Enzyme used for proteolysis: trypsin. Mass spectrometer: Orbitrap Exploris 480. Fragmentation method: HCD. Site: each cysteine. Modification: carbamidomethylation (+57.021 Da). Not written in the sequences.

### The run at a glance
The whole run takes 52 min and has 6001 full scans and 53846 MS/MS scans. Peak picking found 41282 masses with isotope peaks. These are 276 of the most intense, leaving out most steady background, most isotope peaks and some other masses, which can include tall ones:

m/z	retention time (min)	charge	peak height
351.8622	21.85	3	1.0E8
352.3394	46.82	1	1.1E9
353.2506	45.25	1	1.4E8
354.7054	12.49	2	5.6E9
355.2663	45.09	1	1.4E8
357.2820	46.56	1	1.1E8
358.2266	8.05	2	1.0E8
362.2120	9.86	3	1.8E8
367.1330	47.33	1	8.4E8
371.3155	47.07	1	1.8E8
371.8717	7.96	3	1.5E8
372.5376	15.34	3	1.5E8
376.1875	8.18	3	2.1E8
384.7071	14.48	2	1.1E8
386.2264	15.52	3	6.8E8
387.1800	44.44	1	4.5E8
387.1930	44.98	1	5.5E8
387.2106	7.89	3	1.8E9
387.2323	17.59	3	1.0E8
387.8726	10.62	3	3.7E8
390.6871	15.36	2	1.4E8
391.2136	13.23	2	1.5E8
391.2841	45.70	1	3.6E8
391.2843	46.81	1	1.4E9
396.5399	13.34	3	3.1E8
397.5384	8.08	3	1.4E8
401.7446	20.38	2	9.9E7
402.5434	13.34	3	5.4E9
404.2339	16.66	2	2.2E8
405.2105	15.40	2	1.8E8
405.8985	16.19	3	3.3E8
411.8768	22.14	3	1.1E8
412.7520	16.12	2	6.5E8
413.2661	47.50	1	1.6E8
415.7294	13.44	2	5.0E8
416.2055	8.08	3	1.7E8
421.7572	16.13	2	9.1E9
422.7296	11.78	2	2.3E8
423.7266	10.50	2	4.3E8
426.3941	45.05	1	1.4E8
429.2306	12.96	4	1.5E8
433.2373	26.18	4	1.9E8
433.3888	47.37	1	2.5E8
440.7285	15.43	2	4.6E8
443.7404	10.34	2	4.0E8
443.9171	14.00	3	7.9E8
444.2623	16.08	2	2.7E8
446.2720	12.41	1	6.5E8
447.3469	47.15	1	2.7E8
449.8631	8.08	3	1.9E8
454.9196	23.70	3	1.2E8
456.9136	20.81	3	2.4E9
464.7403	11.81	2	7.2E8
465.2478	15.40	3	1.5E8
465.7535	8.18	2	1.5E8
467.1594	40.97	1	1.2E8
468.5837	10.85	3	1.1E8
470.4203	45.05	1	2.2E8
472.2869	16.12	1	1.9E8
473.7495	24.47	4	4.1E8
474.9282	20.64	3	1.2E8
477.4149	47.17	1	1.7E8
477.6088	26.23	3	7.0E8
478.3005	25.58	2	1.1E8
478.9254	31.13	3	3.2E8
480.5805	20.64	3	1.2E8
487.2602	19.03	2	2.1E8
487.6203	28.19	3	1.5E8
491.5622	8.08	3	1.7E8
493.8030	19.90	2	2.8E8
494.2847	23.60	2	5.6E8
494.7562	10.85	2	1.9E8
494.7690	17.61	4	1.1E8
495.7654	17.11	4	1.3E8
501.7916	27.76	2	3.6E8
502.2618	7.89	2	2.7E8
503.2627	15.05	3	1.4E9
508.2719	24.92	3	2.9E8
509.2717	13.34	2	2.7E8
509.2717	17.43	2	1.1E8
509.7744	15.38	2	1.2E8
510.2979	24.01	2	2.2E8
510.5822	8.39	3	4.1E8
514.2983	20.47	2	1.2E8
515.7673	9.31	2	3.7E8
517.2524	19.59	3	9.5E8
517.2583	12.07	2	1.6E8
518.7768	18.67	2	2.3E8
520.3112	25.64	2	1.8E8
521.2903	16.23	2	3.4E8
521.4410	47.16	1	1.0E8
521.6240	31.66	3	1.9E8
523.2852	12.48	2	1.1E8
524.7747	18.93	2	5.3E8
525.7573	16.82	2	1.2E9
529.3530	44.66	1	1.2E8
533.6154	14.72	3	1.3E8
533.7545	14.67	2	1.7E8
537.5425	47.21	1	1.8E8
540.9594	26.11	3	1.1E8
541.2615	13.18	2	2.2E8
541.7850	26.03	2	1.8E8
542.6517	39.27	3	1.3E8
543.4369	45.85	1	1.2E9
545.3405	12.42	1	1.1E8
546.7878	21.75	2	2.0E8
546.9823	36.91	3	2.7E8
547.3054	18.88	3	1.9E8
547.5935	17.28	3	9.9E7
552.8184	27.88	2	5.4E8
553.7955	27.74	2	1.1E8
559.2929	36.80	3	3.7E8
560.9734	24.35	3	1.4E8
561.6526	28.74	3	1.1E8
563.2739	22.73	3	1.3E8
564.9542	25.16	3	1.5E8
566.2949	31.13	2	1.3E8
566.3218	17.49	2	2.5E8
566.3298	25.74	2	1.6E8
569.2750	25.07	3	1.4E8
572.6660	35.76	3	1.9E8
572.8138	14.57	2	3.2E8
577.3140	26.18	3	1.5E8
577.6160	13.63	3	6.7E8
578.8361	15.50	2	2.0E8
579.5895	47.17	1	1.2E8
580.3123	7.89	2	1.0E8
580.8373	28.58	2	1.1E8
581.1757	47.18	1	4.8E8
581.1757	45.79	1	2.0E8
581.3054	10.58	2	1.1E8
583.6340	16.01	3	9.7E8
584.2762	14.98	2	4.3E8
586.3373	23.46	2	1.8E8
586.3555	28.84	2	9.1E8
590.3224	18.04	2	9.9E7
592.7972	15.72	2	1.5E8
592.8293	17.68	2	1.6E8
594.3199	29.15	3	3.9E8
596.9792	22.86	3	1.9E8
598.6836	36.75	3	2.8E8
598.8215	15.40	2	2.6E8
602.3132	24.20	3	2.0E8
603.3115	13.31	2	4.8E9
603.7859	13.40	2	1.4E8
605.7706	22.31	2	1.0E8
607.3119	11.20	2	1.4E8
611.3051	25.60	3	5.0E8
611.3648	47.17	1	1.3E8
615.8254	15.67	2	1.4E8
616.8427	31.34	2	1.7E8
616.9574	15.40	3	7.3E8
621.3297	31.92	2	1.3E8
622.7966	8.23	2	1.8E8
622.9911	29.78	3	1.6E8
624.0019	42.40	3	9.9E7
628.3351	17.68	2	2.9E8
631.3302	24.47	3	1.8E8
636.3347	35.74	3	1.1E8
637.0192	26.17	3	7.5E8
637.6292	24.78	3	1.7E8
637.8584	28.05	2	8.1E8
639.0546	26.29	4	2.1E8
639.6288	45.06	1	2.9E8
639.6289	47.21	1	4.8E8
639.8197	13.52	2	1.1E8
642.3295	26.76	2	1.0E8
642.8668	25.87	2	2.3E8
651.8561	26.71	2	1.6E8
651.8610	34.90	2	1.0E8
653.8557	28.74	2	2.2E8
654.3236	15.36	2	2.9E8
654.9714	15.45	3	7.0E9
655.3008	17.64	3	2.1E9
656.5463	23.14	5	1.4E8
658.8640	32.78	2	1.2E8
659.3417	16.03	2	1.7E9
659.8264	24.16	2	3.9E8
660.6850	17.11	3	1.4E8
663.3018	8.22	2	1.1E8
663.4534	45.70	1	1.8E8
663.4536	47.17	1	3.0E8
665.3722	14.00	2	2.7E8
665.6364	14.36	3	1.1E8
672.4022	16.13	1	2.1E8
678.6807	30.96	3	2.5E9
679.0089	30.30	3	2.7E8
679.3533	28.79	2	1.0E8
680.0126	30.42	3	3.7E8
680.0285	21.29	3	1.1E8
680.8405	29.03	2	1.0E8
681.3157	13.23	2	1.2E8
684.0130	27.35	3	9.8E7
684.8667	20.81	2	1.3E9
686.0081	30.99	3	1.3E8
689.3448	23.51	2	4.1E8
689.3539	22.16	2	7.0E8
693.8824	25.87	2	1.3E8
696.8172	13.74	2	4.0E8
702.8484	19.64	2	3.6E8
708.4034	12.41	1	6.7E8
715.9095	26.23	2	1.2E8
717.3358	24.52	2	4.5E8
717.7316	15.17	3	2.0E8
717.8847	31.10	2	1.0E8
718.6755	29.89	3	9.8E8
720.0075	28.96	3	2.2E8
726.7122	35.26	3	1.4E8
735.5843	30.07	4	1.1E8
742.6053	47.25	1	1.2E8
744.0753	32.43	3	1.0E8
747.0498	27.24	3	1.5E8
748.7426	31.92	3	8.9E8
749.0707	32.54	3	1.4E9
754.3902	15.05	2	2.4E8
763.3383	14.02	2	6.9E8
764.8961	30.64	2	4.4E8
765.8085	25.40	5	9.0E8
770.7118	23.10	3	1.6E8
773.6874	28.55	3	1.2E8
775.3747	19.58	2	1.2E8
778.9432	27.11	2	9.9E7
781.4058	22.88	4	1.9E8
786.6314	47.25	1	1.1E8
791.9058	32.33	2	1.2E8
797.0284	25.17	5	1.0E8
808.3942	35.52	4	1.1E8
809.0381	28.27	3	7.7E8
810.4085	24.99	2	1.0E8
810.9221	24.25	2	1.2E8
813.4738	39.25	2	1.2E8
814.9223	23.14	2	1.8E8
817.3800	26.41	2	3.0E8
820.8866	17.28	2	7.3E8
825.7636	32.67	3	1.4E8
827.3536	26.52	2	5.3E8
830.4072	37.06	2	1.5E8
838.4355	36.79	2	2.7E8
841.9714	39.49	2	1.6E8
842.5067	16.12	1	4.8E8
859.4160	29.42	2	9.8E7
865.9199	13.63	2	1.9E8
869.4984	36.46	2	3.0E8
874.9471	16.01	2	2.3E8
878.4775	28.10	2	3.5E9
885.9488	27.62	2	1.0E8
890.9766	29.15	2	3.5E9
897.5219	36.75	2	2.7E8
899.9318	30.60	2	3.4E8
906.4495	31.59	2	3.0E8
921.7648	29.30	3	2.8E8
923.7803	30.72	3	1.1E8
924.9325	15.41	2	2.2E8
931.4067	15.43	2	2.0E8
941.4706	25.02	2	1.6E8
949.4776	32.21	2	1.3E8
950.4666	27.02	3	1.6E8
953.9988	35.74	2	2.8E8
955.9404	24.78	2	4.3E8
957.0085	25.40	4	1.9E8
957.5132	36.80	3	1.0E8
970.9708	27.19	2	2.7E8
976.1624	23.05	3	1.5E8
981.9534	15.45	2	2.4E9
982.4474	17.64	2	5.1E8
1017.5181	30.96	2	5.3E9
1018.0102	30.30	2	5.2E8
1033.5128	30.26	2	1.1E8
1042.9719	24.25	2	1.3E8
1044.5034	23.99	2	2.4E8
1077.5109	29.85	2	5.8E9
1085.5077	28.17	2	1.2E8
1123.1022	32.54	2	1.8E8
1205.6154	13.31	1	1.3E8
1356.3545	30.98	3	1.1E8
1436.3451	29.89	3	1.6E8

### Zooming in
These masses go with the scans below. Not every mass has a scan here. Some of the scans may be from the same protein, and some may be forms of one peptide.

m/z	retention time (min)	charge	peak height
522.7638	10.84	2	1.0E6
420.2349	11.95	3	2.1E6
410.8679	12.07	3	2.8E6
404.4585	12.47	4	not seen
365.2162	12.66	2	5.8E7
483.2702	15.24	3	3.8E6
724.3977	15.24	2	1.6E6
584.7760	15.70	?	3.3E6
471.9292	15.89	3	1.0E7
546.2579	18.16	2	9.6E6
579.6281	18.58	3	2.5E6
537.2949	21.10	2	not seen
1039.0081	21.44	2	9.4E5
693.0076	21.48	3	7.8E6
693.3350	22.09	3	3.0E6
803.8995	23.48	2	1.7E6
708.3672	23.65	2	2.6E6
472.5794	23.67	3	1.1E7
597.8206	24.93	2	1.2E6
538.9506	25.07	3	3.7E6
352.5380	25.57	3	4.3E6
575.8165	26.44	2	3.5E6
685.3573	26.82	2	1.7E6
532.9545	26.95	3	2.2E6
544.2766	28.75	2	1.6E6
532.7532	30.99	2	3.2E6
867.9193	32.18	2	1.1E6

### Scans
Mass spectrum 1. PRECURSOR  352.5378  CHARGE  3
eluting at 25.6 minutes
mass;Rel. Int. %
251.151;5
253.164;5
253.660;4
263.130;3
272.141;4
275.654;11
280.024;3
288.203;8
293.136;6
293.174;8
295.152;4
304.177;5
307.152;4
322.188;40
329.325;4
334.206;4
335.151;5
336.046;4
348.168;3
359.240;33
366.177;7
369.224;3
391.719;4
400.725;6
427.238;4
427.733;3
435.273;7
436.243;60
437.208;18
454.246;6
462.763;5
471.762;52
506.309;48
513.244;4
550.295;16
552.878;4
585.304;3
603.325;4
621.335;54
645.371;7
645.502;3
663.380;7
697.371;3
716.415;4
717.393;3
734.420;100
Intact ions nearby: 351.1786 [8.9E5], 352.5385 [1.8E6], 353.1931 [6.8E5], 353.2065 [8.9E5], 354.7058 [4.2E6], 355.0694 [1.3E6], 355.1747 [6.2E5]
Peak assignments:
359.240	y3
506.309	y4
253.660	y4++
621.335	y5
734.420	y6
436.243	y7++
471.762	y8++
322.188	b3
435.273	b4
550.295	b5
275.654	b5++
697.371	b6
603.325	y5-H2O
716.415	y6-H2O
717.393	y6-NH3
427.238	y7-H2O++
427.733	y7-NH3++
304.177	b3-H2O
251.151	HI internal
366.177	HID internal
513.244	HIDF internal
Plausible peptides:
1. LAHIDFLRA - 99%

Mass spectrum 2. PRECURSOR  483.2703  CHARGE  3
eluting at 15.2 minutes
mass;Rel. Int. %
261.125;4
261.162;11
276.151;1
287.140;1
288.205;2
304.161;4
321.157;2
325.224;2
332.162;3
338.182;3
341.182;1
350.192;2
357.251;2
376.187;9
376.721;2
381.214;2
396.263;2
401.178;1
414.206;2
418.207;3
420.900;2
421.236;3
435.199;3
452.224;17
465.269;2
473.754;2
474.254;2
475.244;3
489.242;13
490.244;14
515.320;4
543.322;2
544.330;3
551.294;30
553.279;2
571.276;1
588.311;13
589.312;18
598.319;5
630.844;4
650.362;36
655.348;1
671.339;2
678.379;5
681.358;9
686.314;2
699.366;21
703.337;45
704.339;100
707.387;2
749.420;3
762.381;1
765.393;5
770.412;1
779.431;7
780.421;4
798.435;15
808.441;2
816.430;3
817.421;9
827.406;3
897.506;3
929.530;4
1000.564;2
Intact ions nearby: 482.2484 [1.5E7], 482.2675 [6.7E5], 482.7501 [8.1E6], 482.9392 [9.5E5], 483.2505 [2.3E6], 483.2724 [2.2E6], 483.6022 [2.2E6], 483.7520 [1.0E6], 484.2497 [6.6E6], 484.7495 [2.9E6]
Peak assignments:
338.182	y2
452.224	y3
551.294	y4
276.151	y4++
650.362	y5
325.224	b3
396.263	b4
598.319	b6
699.366	b7
798.435	b8
897.506	b9
321.157	y2-NH3
435.199	y3-NH3
474.254	y8-H2O++
553.279	y10-H2O++
681.358	b7-H2O
341.182	b7-H2O++
780.421	b8-H2O
571.276	PVASDT internal
Plausible peptides:
1. KPVASDTVVVNYR - 99%
Probably mixed in: FIDVANER (2+), giving b2 261.162, y2 304.161, b3 376.187, y3 418.207, y4 489.242, y5 588.311, y6 703.337

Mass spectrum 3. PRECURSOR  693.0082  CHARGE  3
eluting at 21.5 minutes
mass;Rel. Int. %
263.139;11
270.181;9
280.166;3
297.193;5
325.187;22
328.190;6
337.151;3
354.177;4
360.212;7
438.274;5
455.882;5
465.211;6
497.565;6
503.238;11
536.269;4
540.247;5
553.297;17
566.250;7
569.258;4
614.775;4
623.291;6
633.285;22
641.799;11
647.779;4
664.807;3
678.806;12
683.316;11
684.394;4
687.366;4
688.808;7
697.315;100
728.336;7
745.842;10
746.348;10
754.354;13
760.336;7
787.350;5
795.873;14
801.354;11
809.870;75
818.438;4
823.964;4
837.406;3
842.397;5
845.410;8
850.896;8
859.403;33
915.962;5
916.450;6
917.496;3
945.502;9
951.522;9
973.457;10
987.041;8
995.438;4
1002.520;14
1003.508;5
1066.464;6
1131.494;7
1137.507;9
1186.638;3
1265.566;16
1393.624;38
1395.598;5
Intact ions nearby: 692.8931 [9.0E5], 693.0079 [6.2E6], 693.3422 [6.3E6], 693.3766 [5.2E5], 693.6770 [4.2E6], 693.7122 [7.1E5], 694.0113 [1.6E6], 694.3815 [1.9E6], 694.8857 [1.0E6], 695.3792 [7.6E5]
Peak assignments:
360.212	y3
684.394	y6
263.139	b2
995.438	b9
1066.464	b10
1137.507	b11
569.258	b11++
1265.566	b12
633.285	b12++
1393.624	b13
697.315	b13++
745.842	b14++
809.870	b15++
859.403	b16++
973.457	b18++
688.808	b13-NH3++
801.354	b15-NH3++
850.896	b16-NH3++
325.187	PQV internal
354.177	QQP internal
438.274	PQVL internal
553.297	PQVLD internal
746.348	b14++ isotope
Plausible peptides:
1. VYAGSEHNHAAQQPQVLDI - 99%

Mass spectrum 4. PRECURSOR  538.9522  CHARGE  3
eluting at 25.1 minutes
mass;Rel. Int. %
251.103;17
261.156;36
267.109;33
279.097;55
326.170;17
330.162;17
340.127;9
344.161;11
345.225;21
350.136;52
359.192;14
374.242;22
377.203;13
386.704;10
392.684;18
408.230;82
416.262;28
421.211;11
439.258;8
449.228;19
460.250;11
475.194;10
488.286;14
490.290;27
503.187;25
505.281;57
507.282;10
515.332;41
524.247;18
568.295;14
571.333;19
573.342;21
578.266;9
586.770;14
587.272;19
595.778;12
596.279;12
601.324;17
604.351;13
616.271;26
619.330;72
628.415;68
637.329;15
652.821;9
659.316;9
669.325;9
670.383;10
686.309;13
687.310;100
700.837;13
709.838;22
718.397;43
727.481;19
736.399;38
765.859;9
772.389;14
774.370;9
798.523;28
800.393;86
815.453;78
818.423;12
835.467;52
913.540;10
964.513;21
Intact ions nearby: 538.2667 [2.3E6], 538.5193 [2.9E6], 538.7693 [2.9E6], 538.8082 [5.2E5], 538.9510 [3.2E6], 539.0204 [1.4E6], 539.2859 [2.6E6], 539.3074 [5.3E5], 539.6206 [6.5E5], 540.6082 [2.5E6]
Peak assignments:
377.203	y3
490.290	y4
619.330	y5
718.397	y6
815.453	y7
408.230	y7++
251.103	b2
503.187	b4
616.271	b5
687.310	b6
344.161	b6++
800.393	b7
449.228	b8++
359.192	y3-H2O
601.324	y5-H2O
475.194	a4
659.316	a6
326.170	PVE internal
340.127	SDH internal
439.258	LPVE internal
568.295	PVEIE internal
Plausible peptides:
1. YSDHIALPVEIETK - 99%
Probably mixed in: YDAVLVAIGR (2+), giving b2 279.097, y3 345.225, b3 350.136, y4 416.262, y5 515.332, y6 628.415, y7 727.481, y8 798.523

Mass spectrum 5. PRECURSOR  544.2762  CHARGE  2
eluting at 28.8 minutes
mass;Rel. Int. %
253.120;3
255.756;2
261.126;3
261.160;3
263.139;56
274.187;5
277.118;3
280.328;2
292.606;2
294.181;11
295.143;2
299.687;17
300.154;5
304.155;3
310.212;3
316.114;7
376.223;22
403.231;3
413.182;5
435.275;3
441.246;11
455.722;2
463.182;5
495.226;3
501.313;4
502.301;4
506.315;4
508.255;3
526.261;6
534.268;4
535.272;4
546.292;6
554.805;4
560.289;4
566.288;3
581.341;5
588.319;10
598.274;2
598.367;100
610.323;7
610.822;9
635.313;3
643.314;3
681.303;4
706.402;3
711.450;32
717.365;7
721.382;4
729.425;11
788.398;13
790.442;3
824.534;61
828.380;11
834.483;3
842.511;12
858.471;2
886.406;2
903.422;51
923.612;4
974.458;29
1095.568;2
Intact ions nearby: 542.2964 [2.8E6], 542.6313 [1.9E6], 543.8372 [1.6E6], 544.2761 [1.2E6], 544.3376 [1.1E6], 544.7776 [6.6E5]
Peak assignments:
294.181	y2
441.246	y3
588.319	y4
717.365	y5
788.398	y6
903.422	y7
974.458	y8
300.154	b3
886.406	y7-NH3
535.272	precursor-H2O++
316.114	DAE internal
463.182	DAEF internal
495.226	AEFF internal
Plausible peptides:
1. LADAEFFFK - 99%

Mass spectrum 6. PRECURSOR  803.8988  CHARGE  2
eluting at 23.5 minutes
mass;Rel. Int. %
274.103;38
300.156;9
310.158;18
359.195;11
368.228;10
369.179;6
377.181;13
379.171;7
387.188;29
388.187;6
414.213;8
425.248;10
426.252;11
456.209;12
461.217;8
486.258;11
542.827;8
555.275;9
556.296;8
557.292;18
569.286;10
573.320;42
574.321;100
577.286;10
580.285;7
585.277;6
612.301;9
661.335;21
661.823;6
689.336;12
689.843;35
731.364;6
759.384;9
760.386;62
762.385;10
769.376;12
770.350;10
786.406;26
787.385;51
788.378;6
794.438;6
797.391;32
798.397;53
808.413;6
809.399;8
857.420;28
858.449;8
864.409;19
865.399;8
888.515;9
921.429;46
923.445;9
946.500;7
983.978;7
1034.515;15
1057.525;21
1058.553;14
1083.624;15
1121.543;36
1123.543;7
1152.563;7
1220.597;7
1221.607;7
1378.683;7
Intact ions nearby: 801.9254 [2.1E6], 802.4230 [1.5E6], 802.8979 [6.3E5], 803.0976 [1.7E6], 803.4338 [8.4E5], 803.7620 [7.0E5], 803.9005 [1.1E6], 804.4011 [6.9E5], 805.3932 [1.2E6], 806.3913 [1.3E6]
Peak assignments:
379.171	y3
864.409	y7
921.429	y8
461.217	y8++
1034.515	y9
1121.543	y10
760.386	y14++
274.103	b3
387.188	b4
486.258	b5
369.179	b4-H2O
555.275	b6-H2O
359.195	a4
300.156	ADL internal
Plausible peptides:
1. SADLVSIGPM[Oxidation]LQGM[Oxidation]R - 99%

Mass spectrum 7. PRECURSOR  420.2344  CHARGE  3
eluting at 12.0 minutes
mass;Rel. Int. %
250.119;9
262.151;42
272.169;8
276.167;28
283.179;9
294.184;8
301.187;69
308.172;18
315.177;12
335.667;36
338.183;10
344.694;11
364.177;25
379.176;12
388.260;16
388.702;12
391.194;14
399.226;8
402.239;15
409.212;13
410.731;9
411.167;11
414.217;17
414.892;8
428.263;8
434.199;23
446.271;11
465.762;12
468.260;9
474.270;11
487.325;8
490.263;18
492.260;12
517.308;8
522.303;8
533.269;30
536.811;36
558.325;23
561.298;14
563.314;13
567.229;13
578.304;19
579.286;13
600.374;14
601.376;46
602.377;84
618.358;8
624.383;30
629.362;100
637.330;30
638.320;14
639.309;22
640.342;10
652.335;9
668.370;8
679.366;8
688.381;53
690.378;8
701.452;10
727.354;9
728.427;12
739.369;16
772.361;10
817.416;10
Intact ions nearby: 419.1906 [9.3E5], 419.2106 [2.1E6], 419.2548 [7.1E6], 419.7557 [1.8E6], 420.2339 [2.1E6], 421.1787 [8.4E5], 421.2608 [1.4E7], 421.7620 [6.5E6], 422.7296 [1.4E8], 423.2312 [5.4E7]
Peak assignments:
379.176	y3
492.260	y4
688.381	y6
344.694	y6++
465.762	y8++
522.303	y9++
668.370	b6
315.177	y3-CH4SO
428.263	y4-CH4SO
624.383	y6-CH4SO
301.187	a3
Plausible peptides:
1. NTLNKPVIM[Oxidation]GR - 99%

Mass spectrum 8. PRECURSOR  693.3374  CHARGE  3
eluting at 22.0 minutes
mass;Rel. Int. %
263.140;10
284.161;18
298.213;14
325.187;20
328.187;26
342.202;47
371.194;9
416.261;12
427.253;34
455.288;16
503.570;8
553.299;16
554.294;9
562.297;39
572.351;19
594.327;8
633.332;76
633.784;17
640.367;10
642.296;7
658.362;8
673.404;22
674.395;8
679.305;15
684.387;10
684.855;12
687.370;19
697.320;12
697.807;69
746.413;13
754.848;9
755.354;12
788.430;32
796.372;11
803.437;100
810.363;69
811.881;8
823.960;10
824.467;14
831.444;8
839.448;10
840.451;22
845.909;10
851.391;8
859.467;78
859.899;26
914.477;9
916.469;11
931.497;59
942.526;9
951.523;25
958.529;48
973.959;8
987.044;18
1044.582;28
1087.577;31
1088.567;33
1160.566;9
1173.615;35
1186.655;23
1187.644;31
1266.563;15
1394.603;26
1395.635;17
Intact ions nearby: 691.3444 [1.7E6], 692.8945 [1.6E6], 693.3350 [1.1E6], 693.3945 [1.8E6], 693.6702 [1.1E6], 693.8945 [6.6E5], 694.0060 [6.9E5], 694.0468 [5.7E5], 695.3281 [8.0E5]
Peak assignments:
684.387	y6
263.140	b2
1266.563	b12
633.784	b12++
1394.603	b13
697.807	b13++
810.363	b15++
859.899	b16++
973.959	b18++
342.202	y3-H2O
851.391	b16-NH3++
325.187	PQV internal
328.187	VLD internal
553.299	PQVLD internal
Plausible peptides:
1. VYAGSEHN[Deamidated]HAAQQPQVLDI - 45%
2. VYAGSEHNHAAQ[Deamidated]QPQVLDI - 10%
Too few site-determining ions to place the modification firmly.

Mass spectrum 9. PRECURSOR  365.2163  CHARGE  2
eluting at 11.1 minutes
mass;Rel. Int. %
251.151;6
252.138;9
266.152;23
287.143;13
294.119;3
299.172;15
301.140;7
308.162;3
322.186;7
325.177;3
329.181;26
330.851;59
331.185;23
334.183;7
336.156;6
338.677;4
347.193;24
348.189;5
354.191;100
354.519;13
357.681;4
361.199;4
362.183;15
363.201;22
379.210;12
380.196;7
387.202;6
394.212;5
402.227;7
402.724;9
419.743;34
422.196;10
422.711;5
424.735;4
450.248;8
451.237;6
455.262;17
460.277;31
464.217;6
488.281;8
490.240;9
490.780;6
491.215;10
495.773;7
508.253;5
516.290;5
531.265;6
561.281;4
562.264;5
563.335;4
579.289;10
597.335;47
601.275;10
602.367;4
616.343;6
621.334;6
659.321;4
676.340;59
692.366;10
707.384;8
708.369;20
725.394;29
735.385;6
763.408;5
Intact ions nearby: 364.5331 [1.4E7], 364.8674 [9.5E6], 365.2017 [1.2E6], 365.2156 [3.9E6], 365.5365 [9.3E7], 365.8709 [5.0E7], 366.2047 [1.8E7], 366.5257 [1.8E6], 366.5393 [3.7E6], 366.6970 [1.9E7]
Peak assignments:
488.281	y5
616.343	y6
455.262	b5
329.181	y3-NH3
Plausible peptides:
1. LQAAAQK - 35%
Probably mixed in: NAAIQHIEAK (3+), giving y3 347.193, y4 460.277, y5 597.335, y6 725.394

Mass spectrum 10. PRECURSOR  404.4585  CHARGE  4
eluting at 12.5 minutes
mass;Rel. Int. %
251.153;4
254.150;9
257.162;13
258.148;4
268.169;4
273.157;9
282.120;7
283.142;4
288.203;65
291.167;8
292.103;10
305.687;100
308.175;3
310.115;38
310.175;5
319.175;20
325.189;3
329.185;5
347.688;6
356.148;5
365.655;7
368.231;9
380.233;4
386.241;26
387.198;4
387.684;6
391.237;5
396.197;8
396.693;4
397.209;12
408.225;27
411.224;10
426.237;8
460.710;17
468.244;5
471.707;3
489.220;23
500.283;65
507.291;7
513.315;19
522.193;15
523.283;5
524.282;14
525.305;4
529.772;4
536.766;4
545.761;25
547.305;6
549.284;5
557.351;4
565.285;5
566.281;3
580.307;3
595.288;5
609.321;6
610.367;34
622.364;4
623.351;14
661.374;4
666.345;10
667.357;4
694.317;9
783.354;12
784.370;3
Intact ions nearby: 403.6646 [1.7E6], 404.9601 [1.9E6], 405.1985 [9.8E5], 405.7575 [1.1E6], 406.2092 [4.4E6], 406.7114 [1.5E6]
Peak assignments:
397.209	y3
468.244	y4
783.354	y7
460.710	y8++
489.220	y9++
545.761	y10++
595.288	y11++
258.148	b2
426.237	b4
525.305	b5
536.766	y10-H2O++
408.225	b4-H2O
507.291	b5-H2O
254.150	b5-H2O++
529.772	b10-H2O++
565.285	b11-H2O++
310.115	GHD internal
Plausible peptides:
1. EKPAVLGHDEAAYSK - 99%

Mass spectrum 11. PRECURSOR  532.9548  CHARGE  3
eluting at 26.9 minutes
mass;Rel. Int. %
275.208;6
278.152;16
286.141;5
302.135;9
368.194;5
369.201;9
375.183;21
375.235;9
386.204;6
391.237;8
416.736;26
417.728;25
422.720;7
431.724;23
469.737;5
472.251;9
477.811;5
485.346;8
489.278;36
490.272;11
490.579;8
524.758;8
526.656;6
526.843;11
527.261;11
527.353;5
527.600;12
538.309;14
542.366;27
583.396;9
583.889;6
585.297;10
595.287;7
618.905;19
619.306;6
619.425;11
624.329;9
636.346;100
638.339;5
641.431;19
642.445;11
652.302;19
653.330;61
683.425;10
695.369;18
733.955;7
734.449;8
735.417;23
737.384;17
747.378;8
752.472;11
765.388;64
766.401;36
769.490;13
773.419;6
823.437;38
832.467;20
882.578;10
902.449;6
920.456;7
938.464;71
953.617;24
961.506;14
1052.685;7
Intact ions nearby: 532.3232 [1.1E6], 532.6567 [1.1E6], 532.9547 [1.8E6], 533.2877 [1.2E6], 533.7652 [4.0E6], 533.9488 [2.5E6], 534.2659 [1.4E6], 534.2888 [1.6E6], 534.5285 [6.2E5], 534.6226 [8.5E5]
Peak assignments:
375.235	y3
489.278	y4
636.346	y5
735.417	y6
832.467	y7
416.736	y7++
595.287	b6
652.302	b7
765.388	b8
431.724	b9++
961.506	b10
472.251	y4-NH3
747.378	b8-H2O
422.720	b9-H2O++
653.330	b13-H2O++
Plausible peptides:
1. GGTEHLGLPVFNTVR - 99%
Probably mixed in: GATEALVALQVGPLKK (3+), giving y2 275.208, y4 485.346, y5 542.366, y6 641.431, y7 769.490, y8 882.578, y9 953.617, y10 1052.685

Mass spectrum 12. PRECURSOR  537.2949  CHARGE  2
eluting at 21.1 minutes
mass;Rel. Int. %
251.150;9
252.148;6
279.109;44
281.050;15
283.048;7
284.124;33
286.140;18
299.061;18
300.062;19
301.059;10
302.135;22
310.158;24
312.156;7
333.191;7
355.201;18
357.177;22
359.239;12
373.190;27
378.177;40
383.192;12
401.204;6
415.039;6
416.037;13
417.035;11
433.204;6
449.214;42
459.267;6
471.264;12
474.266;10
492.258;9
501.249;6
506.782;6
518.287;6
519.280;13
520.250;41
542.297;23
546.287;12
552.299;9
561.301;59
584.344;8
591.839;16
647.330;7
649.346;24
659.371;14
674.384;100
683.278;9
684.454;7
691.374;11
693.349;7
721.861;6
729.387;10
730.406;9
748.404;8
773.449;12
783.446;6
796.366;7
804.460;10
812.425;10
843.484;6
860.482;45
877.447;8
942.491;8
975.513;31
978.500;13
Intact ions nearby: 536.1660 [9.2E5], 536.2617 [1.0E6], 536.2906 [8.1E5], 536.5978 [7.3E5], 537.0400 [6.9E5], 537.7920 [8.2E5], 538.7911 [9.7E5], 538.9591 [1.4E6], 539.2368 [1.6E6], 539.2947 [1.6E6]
Peak assignments:
433.204	y3
546.287	y4
659.371	y5
730.406	y6
843.484	y7
Plausible peptides:
1. ETLALIEER - 90%

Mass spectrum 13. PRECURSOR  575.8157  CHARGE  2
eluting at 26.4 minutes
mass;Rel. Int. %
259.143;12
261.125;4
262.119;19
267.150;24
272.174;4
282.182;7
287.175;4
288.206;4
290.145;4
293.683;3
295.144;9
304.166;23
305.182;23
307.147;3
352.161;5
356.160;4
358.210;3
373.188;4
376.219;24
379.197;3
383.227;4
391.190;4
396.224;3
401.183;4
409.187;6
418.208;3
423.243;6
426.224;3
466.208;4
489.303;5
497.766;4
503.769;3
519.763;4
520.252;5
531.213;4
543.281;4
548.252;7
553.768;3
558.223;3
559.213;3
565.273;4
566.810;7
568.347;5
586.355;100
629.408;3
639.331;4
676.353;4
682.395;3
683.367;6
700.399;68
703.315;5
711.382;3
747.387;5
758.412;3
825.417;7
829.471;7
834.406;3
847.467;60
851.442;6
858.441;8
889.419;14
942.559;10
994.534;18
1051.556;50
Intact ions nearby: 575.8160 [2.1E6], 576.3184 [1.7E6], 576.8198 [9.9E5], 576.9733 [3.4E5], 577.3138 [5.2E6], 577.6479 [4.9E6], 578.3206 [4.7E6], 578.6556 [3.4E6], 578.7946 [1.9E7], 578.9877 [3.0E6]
Peak assignments:
305.182	y3
376.219	y4
489.303	y5
586.355	y6
293.683	y6++
700.399	y7
847.467	y8
994.534	y9
497.766	y9++
1051.556	y10
304.166	b3
565.273	b5
287.175	y3-H2O
358.210	y4-H2O
568.347	y6-H2O
683.367	y7-NH3
548.252	b5-NH3
566.810	precursor-H2O++
262.119	FN internal
267.150	FF-CO internal
282.182	PIA internal
295.144	FF internal
383.227	PIAT internal
396.224	NPIA internal
409.187	FFN internal
466.208	GFFN internal
Plausible peptides:
1. VGFFNPIATGK - 99%

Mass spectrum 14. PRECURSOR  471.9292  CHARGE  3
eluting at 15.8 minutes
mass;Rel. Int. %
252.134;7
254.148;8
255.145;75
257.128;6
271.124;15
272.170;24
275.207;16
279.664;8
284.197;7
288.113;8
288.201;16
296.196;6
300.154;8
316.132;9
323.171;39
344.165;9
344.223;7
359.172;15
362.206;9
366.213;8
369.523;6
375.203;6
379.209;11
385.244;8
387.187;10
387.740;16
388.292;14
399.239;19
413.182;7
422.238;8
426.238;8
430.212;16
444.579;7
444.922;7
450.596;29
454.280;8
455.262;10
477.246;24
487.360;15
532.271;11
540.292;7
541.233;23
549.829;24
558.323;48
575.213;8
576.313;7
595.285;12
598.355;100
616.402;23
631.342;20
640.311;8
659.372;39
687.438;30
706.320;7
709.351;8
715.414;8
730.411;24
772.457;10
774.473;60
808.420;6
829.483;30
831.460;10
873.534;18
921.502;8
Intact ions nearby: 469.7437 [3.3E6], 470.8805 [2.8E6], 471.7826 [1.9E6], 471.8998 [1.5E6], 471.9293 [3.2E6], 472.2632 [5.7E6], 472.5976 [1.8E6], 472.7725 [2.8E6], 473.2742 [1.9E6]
Peak assignments:
275.207	y2
388.292	y3
487.360	y4
616.402	y5
687.438	y6
344.223	y6++
774.473	y7
387.740	y7++
873.534	y8
549.829	y10++
598.355	y11++
399.239	y11+++
316.132	b3
413.182	b4
640.311	b6
252.134	b3-CH4SO
477.246	b5-CH4SO
576.313	b6-CH4SO
450.596	precursor-CH4SO+++
300.154	AEV internal
323.171	PPQ internal
387.187	VSAE internal
422.238	PPQV internal
Plausible peptides:
1. M[Oxidation]APPQVSAEVLKK - 99%
Probably mixed in: LGITPVTGGK (2+), giving b3 284.197, y4 362.206, b4 385.244, y6 558.323, y7 659.372, y8 772.457

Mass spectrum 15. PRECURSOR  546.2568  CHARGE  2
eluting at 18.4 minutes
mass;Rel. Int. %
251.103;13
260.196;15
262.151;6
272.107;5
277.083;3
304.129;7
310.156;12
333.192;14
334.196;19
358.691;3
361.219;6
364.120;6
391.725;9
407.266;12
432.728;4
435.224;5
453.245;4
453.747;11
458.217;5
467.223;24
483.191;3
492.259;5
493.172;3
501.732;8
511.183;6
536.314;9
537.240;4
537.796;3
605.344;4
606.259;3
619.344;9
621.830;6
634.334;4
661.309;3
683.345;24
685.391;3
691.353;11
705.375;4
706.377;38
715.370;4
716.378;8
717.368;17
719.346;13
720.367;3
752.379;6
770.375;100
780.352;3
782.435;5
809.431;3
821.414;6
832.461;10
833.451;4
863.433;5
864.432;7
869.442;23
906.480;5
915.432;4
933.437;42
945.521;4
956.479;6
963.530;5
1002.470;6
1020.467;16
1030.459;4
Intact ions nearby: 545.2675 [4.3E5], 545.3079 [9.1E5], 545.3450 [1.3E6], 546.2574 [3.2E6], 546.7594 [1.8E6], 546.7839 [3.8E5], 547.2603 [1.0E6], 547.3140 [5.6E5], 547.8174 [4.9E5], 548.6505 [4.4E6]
Peak assignments:
260.196	y2
407.266	y3
683.345	y5
770.375	y6
933.437	y7
467.223	y7++
1020.467	y8
619.344	y5-CH4SO
706.377	y6-CH4SO
869.442	y7-CH4SO
915.432	y7-H2O
435.224	y7-CH4SO++
458.217	y7-H2O++
501.732	y8-H2O++
304.129	b3-H2O
251.103	SY internal
277.083	M[Oxidation]E internal
364.120	SM[Oxidation]E internal
511.183	SM[Oxidation]EF internal
537.240	M[Oxidation]EFL internal
Plausible peptides:
1. ASYSM[Oxidation]EFLK - 99%

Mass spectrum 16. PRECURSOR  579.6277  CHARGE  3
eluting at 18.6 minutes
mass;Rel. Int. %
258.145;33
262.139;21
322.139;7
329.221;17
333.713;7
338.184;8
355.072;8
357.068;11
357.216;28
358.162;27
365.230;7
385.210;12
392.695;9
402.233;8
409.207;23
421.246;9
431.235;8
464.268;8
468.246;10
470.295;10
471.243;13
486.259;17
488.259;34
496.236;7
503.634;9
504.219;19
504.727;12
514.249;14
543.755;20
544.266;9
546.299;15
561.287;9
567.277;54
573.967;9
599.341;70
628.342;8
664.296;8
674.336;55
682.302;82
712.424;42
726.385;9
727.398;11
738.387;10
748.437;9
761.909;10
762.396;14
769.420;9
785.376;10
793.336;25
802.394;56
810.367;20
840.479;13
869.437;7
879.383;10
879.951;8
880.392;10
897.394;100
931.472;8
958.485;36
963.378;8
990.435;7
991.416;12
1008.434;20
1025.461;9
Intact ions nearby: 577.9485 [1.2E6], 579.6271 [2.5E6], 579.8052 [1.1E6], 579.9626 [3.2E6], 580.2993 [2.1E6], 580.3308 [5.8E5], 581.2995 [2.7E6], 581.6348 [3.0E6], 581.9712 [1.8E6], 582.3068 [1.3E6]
Peak assignments:
262.139	y2
409.207	y3
567.277	y5
682.302	y6
810.367	y7
897.394	y8
1025.461	y9
357.216	b3
470.295	b4
599.341	b5
712.424	b6
840.479	b7
464.268	b8++
738.387	b13++
664.296	y6-H2O
793.336	y7-NH3
879.383	y8-H2O
1008.434	y9-NH3
504.219	y9-H2O++
504.727	y9-NH3++
329.221	a3
358.162	DLE internal
471.243	DLEI internal
486.259	KDLE internal
880.392	y8-H2O isotope
Plausible peptides:
1. LKDLEIQSQDGTFDK - 99%

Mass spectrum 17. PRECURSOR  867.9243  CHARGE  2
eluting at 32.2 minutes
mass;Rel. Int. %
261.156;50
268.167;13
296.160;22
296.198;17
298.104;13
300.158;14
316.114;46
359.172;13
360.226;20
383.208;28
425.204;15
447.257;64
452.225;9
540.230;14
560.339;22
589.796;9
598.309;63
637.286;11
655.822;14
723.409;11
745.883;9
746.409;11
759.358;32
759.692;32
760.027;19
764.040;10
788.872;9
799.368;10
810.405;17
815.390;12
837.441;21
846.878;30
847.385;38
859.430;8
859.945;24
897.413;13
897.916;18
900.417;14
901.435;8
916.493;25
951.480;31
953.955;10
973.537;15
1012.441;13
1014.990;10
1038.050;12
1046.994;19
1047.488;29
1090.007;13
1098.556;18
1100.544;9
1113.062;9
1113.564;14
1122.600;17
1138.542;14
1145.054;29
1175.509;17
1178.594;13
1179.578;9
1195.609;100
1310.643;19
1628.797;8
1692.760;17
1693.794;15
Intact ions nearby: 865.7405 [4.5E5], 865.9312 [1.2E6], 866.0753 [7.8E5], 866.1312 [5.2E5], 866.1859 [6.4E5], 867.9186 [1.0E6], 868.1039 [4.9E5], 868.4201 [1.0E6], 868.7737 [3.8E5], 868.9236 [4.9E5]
Peak assignments:
261.156	y2
360.226	y3
447.257	y4
560.339	y5
723.409	y6
837.441	y7
951.480	y8
1098.556	y9
1195.609	y10
598.309	y10++
1310.643	y11
655.822	y11++
296.160	b3
425.204	b4
540.230	b5
637.286	b6
1012.441	b9
1175.509	b10
1178.594	y10-NH3
589.796	y10-NH3++
268.167	a3
298.104	AED-H2O internal
316.114	AED internal
359.172	PFN internal
Plausible peptides:
1. [Gln->pyro-Glu]-QLAEDPFNNYLSVNK - 99%

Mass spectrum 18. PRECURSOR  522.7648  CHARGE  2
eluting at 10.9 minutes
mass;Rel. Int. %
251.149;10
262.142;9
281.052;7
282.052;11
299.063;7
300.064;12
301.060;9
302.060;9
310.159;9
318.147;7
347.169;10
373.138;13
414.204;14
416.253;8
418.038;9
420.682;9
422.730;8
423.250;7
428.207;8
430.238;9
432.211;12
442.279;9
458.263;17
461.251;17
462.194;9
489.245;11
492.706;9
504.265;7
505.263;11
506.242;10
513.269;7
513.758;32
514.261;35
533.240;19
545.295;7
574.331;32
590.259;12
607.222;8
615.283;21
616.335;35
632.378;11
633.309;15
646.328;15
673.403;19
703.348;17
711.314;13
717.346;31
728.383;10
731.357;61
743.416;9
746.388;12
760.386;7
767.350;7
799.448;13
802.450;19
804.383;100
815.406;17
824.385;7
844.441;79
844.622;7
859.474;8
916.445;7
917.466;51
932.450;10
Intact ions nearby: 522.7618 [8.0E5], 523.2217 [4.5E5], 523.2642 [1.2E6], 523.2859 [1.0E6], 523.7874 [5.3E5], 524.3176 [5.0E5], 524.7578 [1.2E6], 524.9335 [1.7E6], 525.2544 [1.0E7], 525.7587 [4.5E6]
Peak assignments:
416.253	y4
545.295	y5
616.335	y6
731.357	y7
844.441	y8
422.730	y8++
414.204	y8-NH3++
513.758	precursor-H2O++
514.261	precursor-NH3++
Plausible peptides:
1. AELDAETAPK - 80%

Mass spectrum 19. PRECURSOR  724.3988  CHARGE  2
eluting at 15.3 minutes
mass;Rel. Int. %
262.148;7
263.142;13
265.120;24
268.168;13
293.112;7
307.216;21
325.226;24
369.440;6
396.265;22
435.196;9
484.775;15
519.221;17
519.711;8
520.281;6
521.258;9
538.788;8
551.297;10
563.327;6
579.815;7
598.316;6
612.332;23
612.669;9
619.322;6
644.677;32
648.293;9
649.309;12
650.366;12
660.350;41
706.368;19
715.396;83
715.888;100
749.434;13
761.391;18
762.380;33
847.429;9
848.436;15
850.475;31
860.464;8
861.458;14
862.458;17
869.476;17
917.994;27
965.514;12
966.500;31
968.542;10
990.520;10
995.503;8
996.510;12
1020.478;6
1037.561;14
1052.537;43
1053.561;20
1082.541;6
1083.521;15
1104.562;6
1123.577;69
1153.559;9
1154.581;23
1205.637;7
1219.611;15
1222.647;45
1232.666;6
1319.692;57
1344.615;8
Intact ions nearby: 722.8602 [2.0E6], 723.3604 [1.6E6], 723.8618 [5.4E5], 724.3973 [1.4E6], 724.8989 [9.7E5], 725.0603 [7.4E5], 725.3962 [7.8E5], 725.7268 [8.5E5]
Same neutral mass as scan 2, in a different charge state and at about the same time. Shared peaks include that scan's b3, b4, b6, y4 and y5.
Peak assignments:
551.297	y4
650.366	y5
749.434	y6
850.475	y7
965.514	y8
1052.537	y9
1123.577	y10
1222.647	y11
1319.692	y12
660.350	y12++
325.226	b3
396.265	b4
598.316	b6
435.196	y3-NH3
1205.637	y11-NH3
307.216	b3-H2O
715.396	precursor-H2O++
715.888	precursor-NH3++
268.168	PVA internal
Plausible peptides:
1. KPVASDTVVVNYR - 99%

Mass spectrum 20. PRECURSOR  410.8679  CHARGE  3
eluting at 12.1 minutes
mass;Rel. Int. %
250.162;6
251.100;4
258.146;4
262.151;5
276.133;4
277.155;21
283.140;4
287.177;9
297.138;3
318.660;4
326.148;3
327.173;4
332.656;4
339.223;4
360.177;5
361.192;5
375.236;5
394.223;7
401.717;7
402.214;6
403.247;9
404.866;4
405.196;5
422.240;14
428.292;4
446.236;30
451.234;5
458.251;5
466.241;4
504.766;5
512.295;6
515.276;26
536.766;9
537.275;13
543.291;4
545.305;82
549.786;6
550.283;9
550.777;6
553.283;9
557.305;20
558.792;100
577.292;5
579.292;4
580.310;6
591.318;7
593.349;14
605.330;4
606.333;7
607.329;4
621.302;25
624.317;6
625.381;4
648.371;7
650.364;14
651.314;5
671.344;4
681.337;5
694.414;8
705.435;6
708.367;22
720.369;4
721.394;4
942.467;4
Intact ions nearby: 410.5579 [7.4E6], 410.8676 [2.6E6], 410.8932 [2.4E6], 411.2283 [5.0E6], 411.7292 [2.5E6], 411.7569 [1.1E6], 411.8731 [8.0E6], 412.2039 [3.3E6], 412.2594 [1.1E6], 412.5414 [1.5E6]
Peak assignments:
262.151	y2
375.236	y3
512.295	y4
625.381	y5
451.234	y7++
536.766	y9++
504.766	y9-CH4SO++
404.866	precursor-H2O+++
405.196	precursor-NH3+++
Plausible peptides:
1. GTGNM[Oxidation]ELHLSR - 90%

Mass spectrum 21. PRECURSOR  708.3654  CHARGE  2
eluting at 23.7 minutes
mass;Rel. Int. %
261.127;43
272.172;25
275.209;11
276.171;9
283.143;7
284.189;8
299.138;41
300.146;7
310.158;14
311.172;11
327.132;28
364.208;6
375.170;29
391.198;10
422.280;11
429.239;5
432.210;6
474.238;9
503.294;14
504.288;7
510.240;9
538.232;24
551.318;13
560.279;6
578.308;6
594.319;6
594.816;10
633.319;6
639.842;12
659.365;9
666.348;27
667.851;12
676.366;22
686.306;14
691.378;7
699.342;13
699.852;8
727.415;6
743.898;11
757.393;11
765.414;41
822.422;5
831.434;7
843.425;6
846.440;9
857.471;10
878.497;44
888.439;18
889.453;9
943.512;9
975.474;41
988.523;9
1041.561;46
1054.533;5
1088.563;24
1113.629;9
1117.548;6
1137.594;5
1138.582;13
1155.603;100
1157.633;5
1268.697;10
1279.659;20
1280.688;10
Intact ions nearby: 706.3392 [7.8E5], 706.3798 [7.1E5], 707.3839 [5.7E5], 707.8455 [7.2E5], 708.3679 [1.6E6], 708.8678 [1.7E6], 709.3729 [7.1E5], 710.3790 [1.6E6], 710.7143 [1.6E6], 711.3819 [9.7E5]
Peak assignments:
275.209	y2
422.280	y3
551.318	y4
666.348	y5
765.414	y6
878.497	y7
1041.561	y8
1155.603	y9
578.308	y9++
1268.697	y10
261.127	b2
375.170	b3
538.232	b4
1137.594	y9-H2O
1138.582	y9-NH3
311.172	b3-CH4SO
474.238	b4-CH4SO
510.240	a4
676.366	precursor-CH4SO++
699.852	precursor-NH3++
276.171	FK internal
391.198	INY internal
Plausible peptides:
1. M[Oxidation]INYLVDEFKK - 99%

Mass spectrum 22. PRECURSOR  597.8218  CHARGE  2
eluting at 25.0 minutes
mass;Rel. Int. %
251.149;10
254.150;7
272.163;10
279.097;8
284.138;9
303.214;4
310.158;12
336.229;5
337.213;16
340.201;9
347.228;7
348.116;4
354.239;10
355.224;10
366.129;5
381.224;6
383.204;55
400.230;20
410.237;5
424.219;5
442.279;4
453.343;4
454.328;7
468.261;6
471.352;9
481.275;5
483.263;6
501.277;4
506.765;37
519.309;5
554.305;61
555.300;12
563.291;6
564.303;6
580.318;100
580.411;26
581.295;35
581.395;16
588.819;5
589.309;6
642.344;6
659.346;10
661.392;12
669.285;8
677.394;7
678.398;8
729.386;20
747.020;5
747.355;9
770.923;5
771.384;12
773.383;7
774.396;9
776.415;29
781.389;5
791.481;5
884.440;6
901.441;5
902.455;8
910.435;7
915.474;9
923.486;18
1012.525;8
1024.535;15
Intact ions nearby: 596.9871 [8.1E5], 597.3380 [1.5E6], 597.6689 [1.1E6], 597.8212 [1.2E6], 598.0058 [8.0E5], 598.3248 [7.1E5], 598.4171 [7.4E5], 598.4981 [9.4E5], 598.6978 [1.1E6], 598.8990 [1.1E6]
Peak assignments:
347.228	y3
661.392	y7
776.415	y8
923.486	y9
1024.535	y10
272.163	b3
254.150	b3-H2O
588.819	precursor-H2O++
589.309	precursor-NH3++
Plausible peptides:
1. AVTFDSGGLSLK - 90%

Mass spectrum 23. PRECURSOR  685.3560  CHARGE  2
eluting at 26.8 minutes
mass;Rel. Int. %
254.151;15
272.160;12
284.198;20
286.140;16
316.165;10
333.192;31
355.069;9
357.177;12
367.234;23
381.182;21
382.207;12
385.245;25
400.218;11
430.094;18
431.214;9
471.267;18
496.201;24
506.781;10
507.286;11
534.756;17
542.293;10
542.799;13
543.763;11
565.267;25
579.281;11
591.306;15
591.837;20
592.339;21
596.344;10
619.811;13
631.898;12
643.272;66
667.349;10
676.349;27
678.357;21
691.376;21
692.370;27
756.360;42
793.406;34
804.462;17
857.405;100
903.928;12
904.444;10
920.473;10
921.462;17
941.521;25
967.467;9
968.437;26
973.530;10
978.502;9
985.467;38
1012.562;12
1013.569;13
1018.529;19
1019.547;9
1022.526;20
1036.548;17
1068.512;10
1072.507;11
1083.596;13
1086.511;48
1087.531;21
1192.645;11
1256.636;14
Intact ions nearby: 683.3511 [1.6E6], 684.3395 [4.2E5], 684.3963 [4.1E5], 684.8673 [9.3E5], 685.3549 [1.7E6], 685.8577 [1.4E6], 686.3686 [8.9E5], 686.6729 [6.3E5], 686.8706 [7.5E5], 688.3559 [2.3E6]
Peak assignments:
381.182	y3
496.201	y4
643.272	y5
756.360	y6
857.405	y7
985.467	y8
1086.511	y9
543.763	y9++
1256.636	y11
284.198	b3
385.245	b4
579.281	y5-CH4SO
793.406	y7-CH4SO
921.462	y8-CH4SO
967.467	y8-H2O
968.437	y8-NH3
1068.512	y9-H2O
534.756	y9-H2O++
591.306	y10-H2O++
619.811	y11-H2O++
367.234	b4-H2O
596.344	b6-H2O
676.349	precursor-H2O++
254.151	GLT-H2O internal
272.160	GLT internal
400.218	GLTQ internal
Plausible peptides:
1. LGLTQTIFDM[Oxidation]SK - 99%
Probably mixed in: ADVAAHITGTVWK (2+), giving b3 286.140, y2 333.192, b4 357.177, b7 678.357, y6 691.376, y7 804.462, y8 941.521, y9 1012.562, b11 1036.548, y10 1083.596

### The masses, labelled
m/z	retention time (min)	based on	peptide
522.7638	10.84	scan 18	AELDAETAPK (uncertain)
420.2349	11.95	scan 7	NTLNKPVIM[Oxidation]GR
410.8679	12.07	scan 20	GTGNM[Oxidation]ELHLSR
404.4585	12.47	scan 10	EKPAVLGHDEAAYSK
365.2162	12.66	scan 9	LQAAAQK (only a guess)
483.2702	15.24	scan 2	KPVASDTVVVNYR
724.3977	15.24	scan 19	KPVASDTVVVNYR
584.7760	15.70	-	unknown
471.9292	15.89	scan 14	M[Oxidation]APPQVSAEVLKK
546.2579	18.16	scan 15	ASYSM[Oxidation]EFLK
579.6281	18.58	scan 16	LKDLEIQSQDGTFDK
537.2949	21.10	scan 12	ETLALIEER
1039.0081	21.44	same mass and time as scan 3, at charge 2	VYAGSEHNHAAQQPQVLDI
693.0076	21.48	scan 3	VYAGSEHNHAAQQPQVLDI
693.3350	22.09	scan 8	VYAGSEHN[Deamidated]HAAQQPQVLDI (only a guess)
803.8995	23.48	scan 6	SADLVSIGPM[Oxidation]LQGM[Oxidation]R
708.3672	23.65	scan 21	M[Oxidation]INYLVDEFKK
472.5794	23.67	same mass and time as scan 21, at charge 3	M[Oxidation]INYLVDEFKK
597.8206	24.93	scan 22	AVTFDSGGLSLK
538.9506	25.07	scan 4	YSDHIALPVEIETK
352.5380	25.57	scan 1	LAHIDFLRA
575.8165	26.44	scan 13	VGFFNPIATGK
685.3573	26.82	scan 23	LGLTQTIFDM[Oxidation]SK
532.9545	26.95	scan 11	GGTEHLGLPVFNTVR
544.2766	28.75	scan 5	LADAEFFFK
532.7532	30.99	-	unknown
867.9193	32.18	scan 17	[Gln->pyro-Glu]-QLAEDPFNNYLSVNK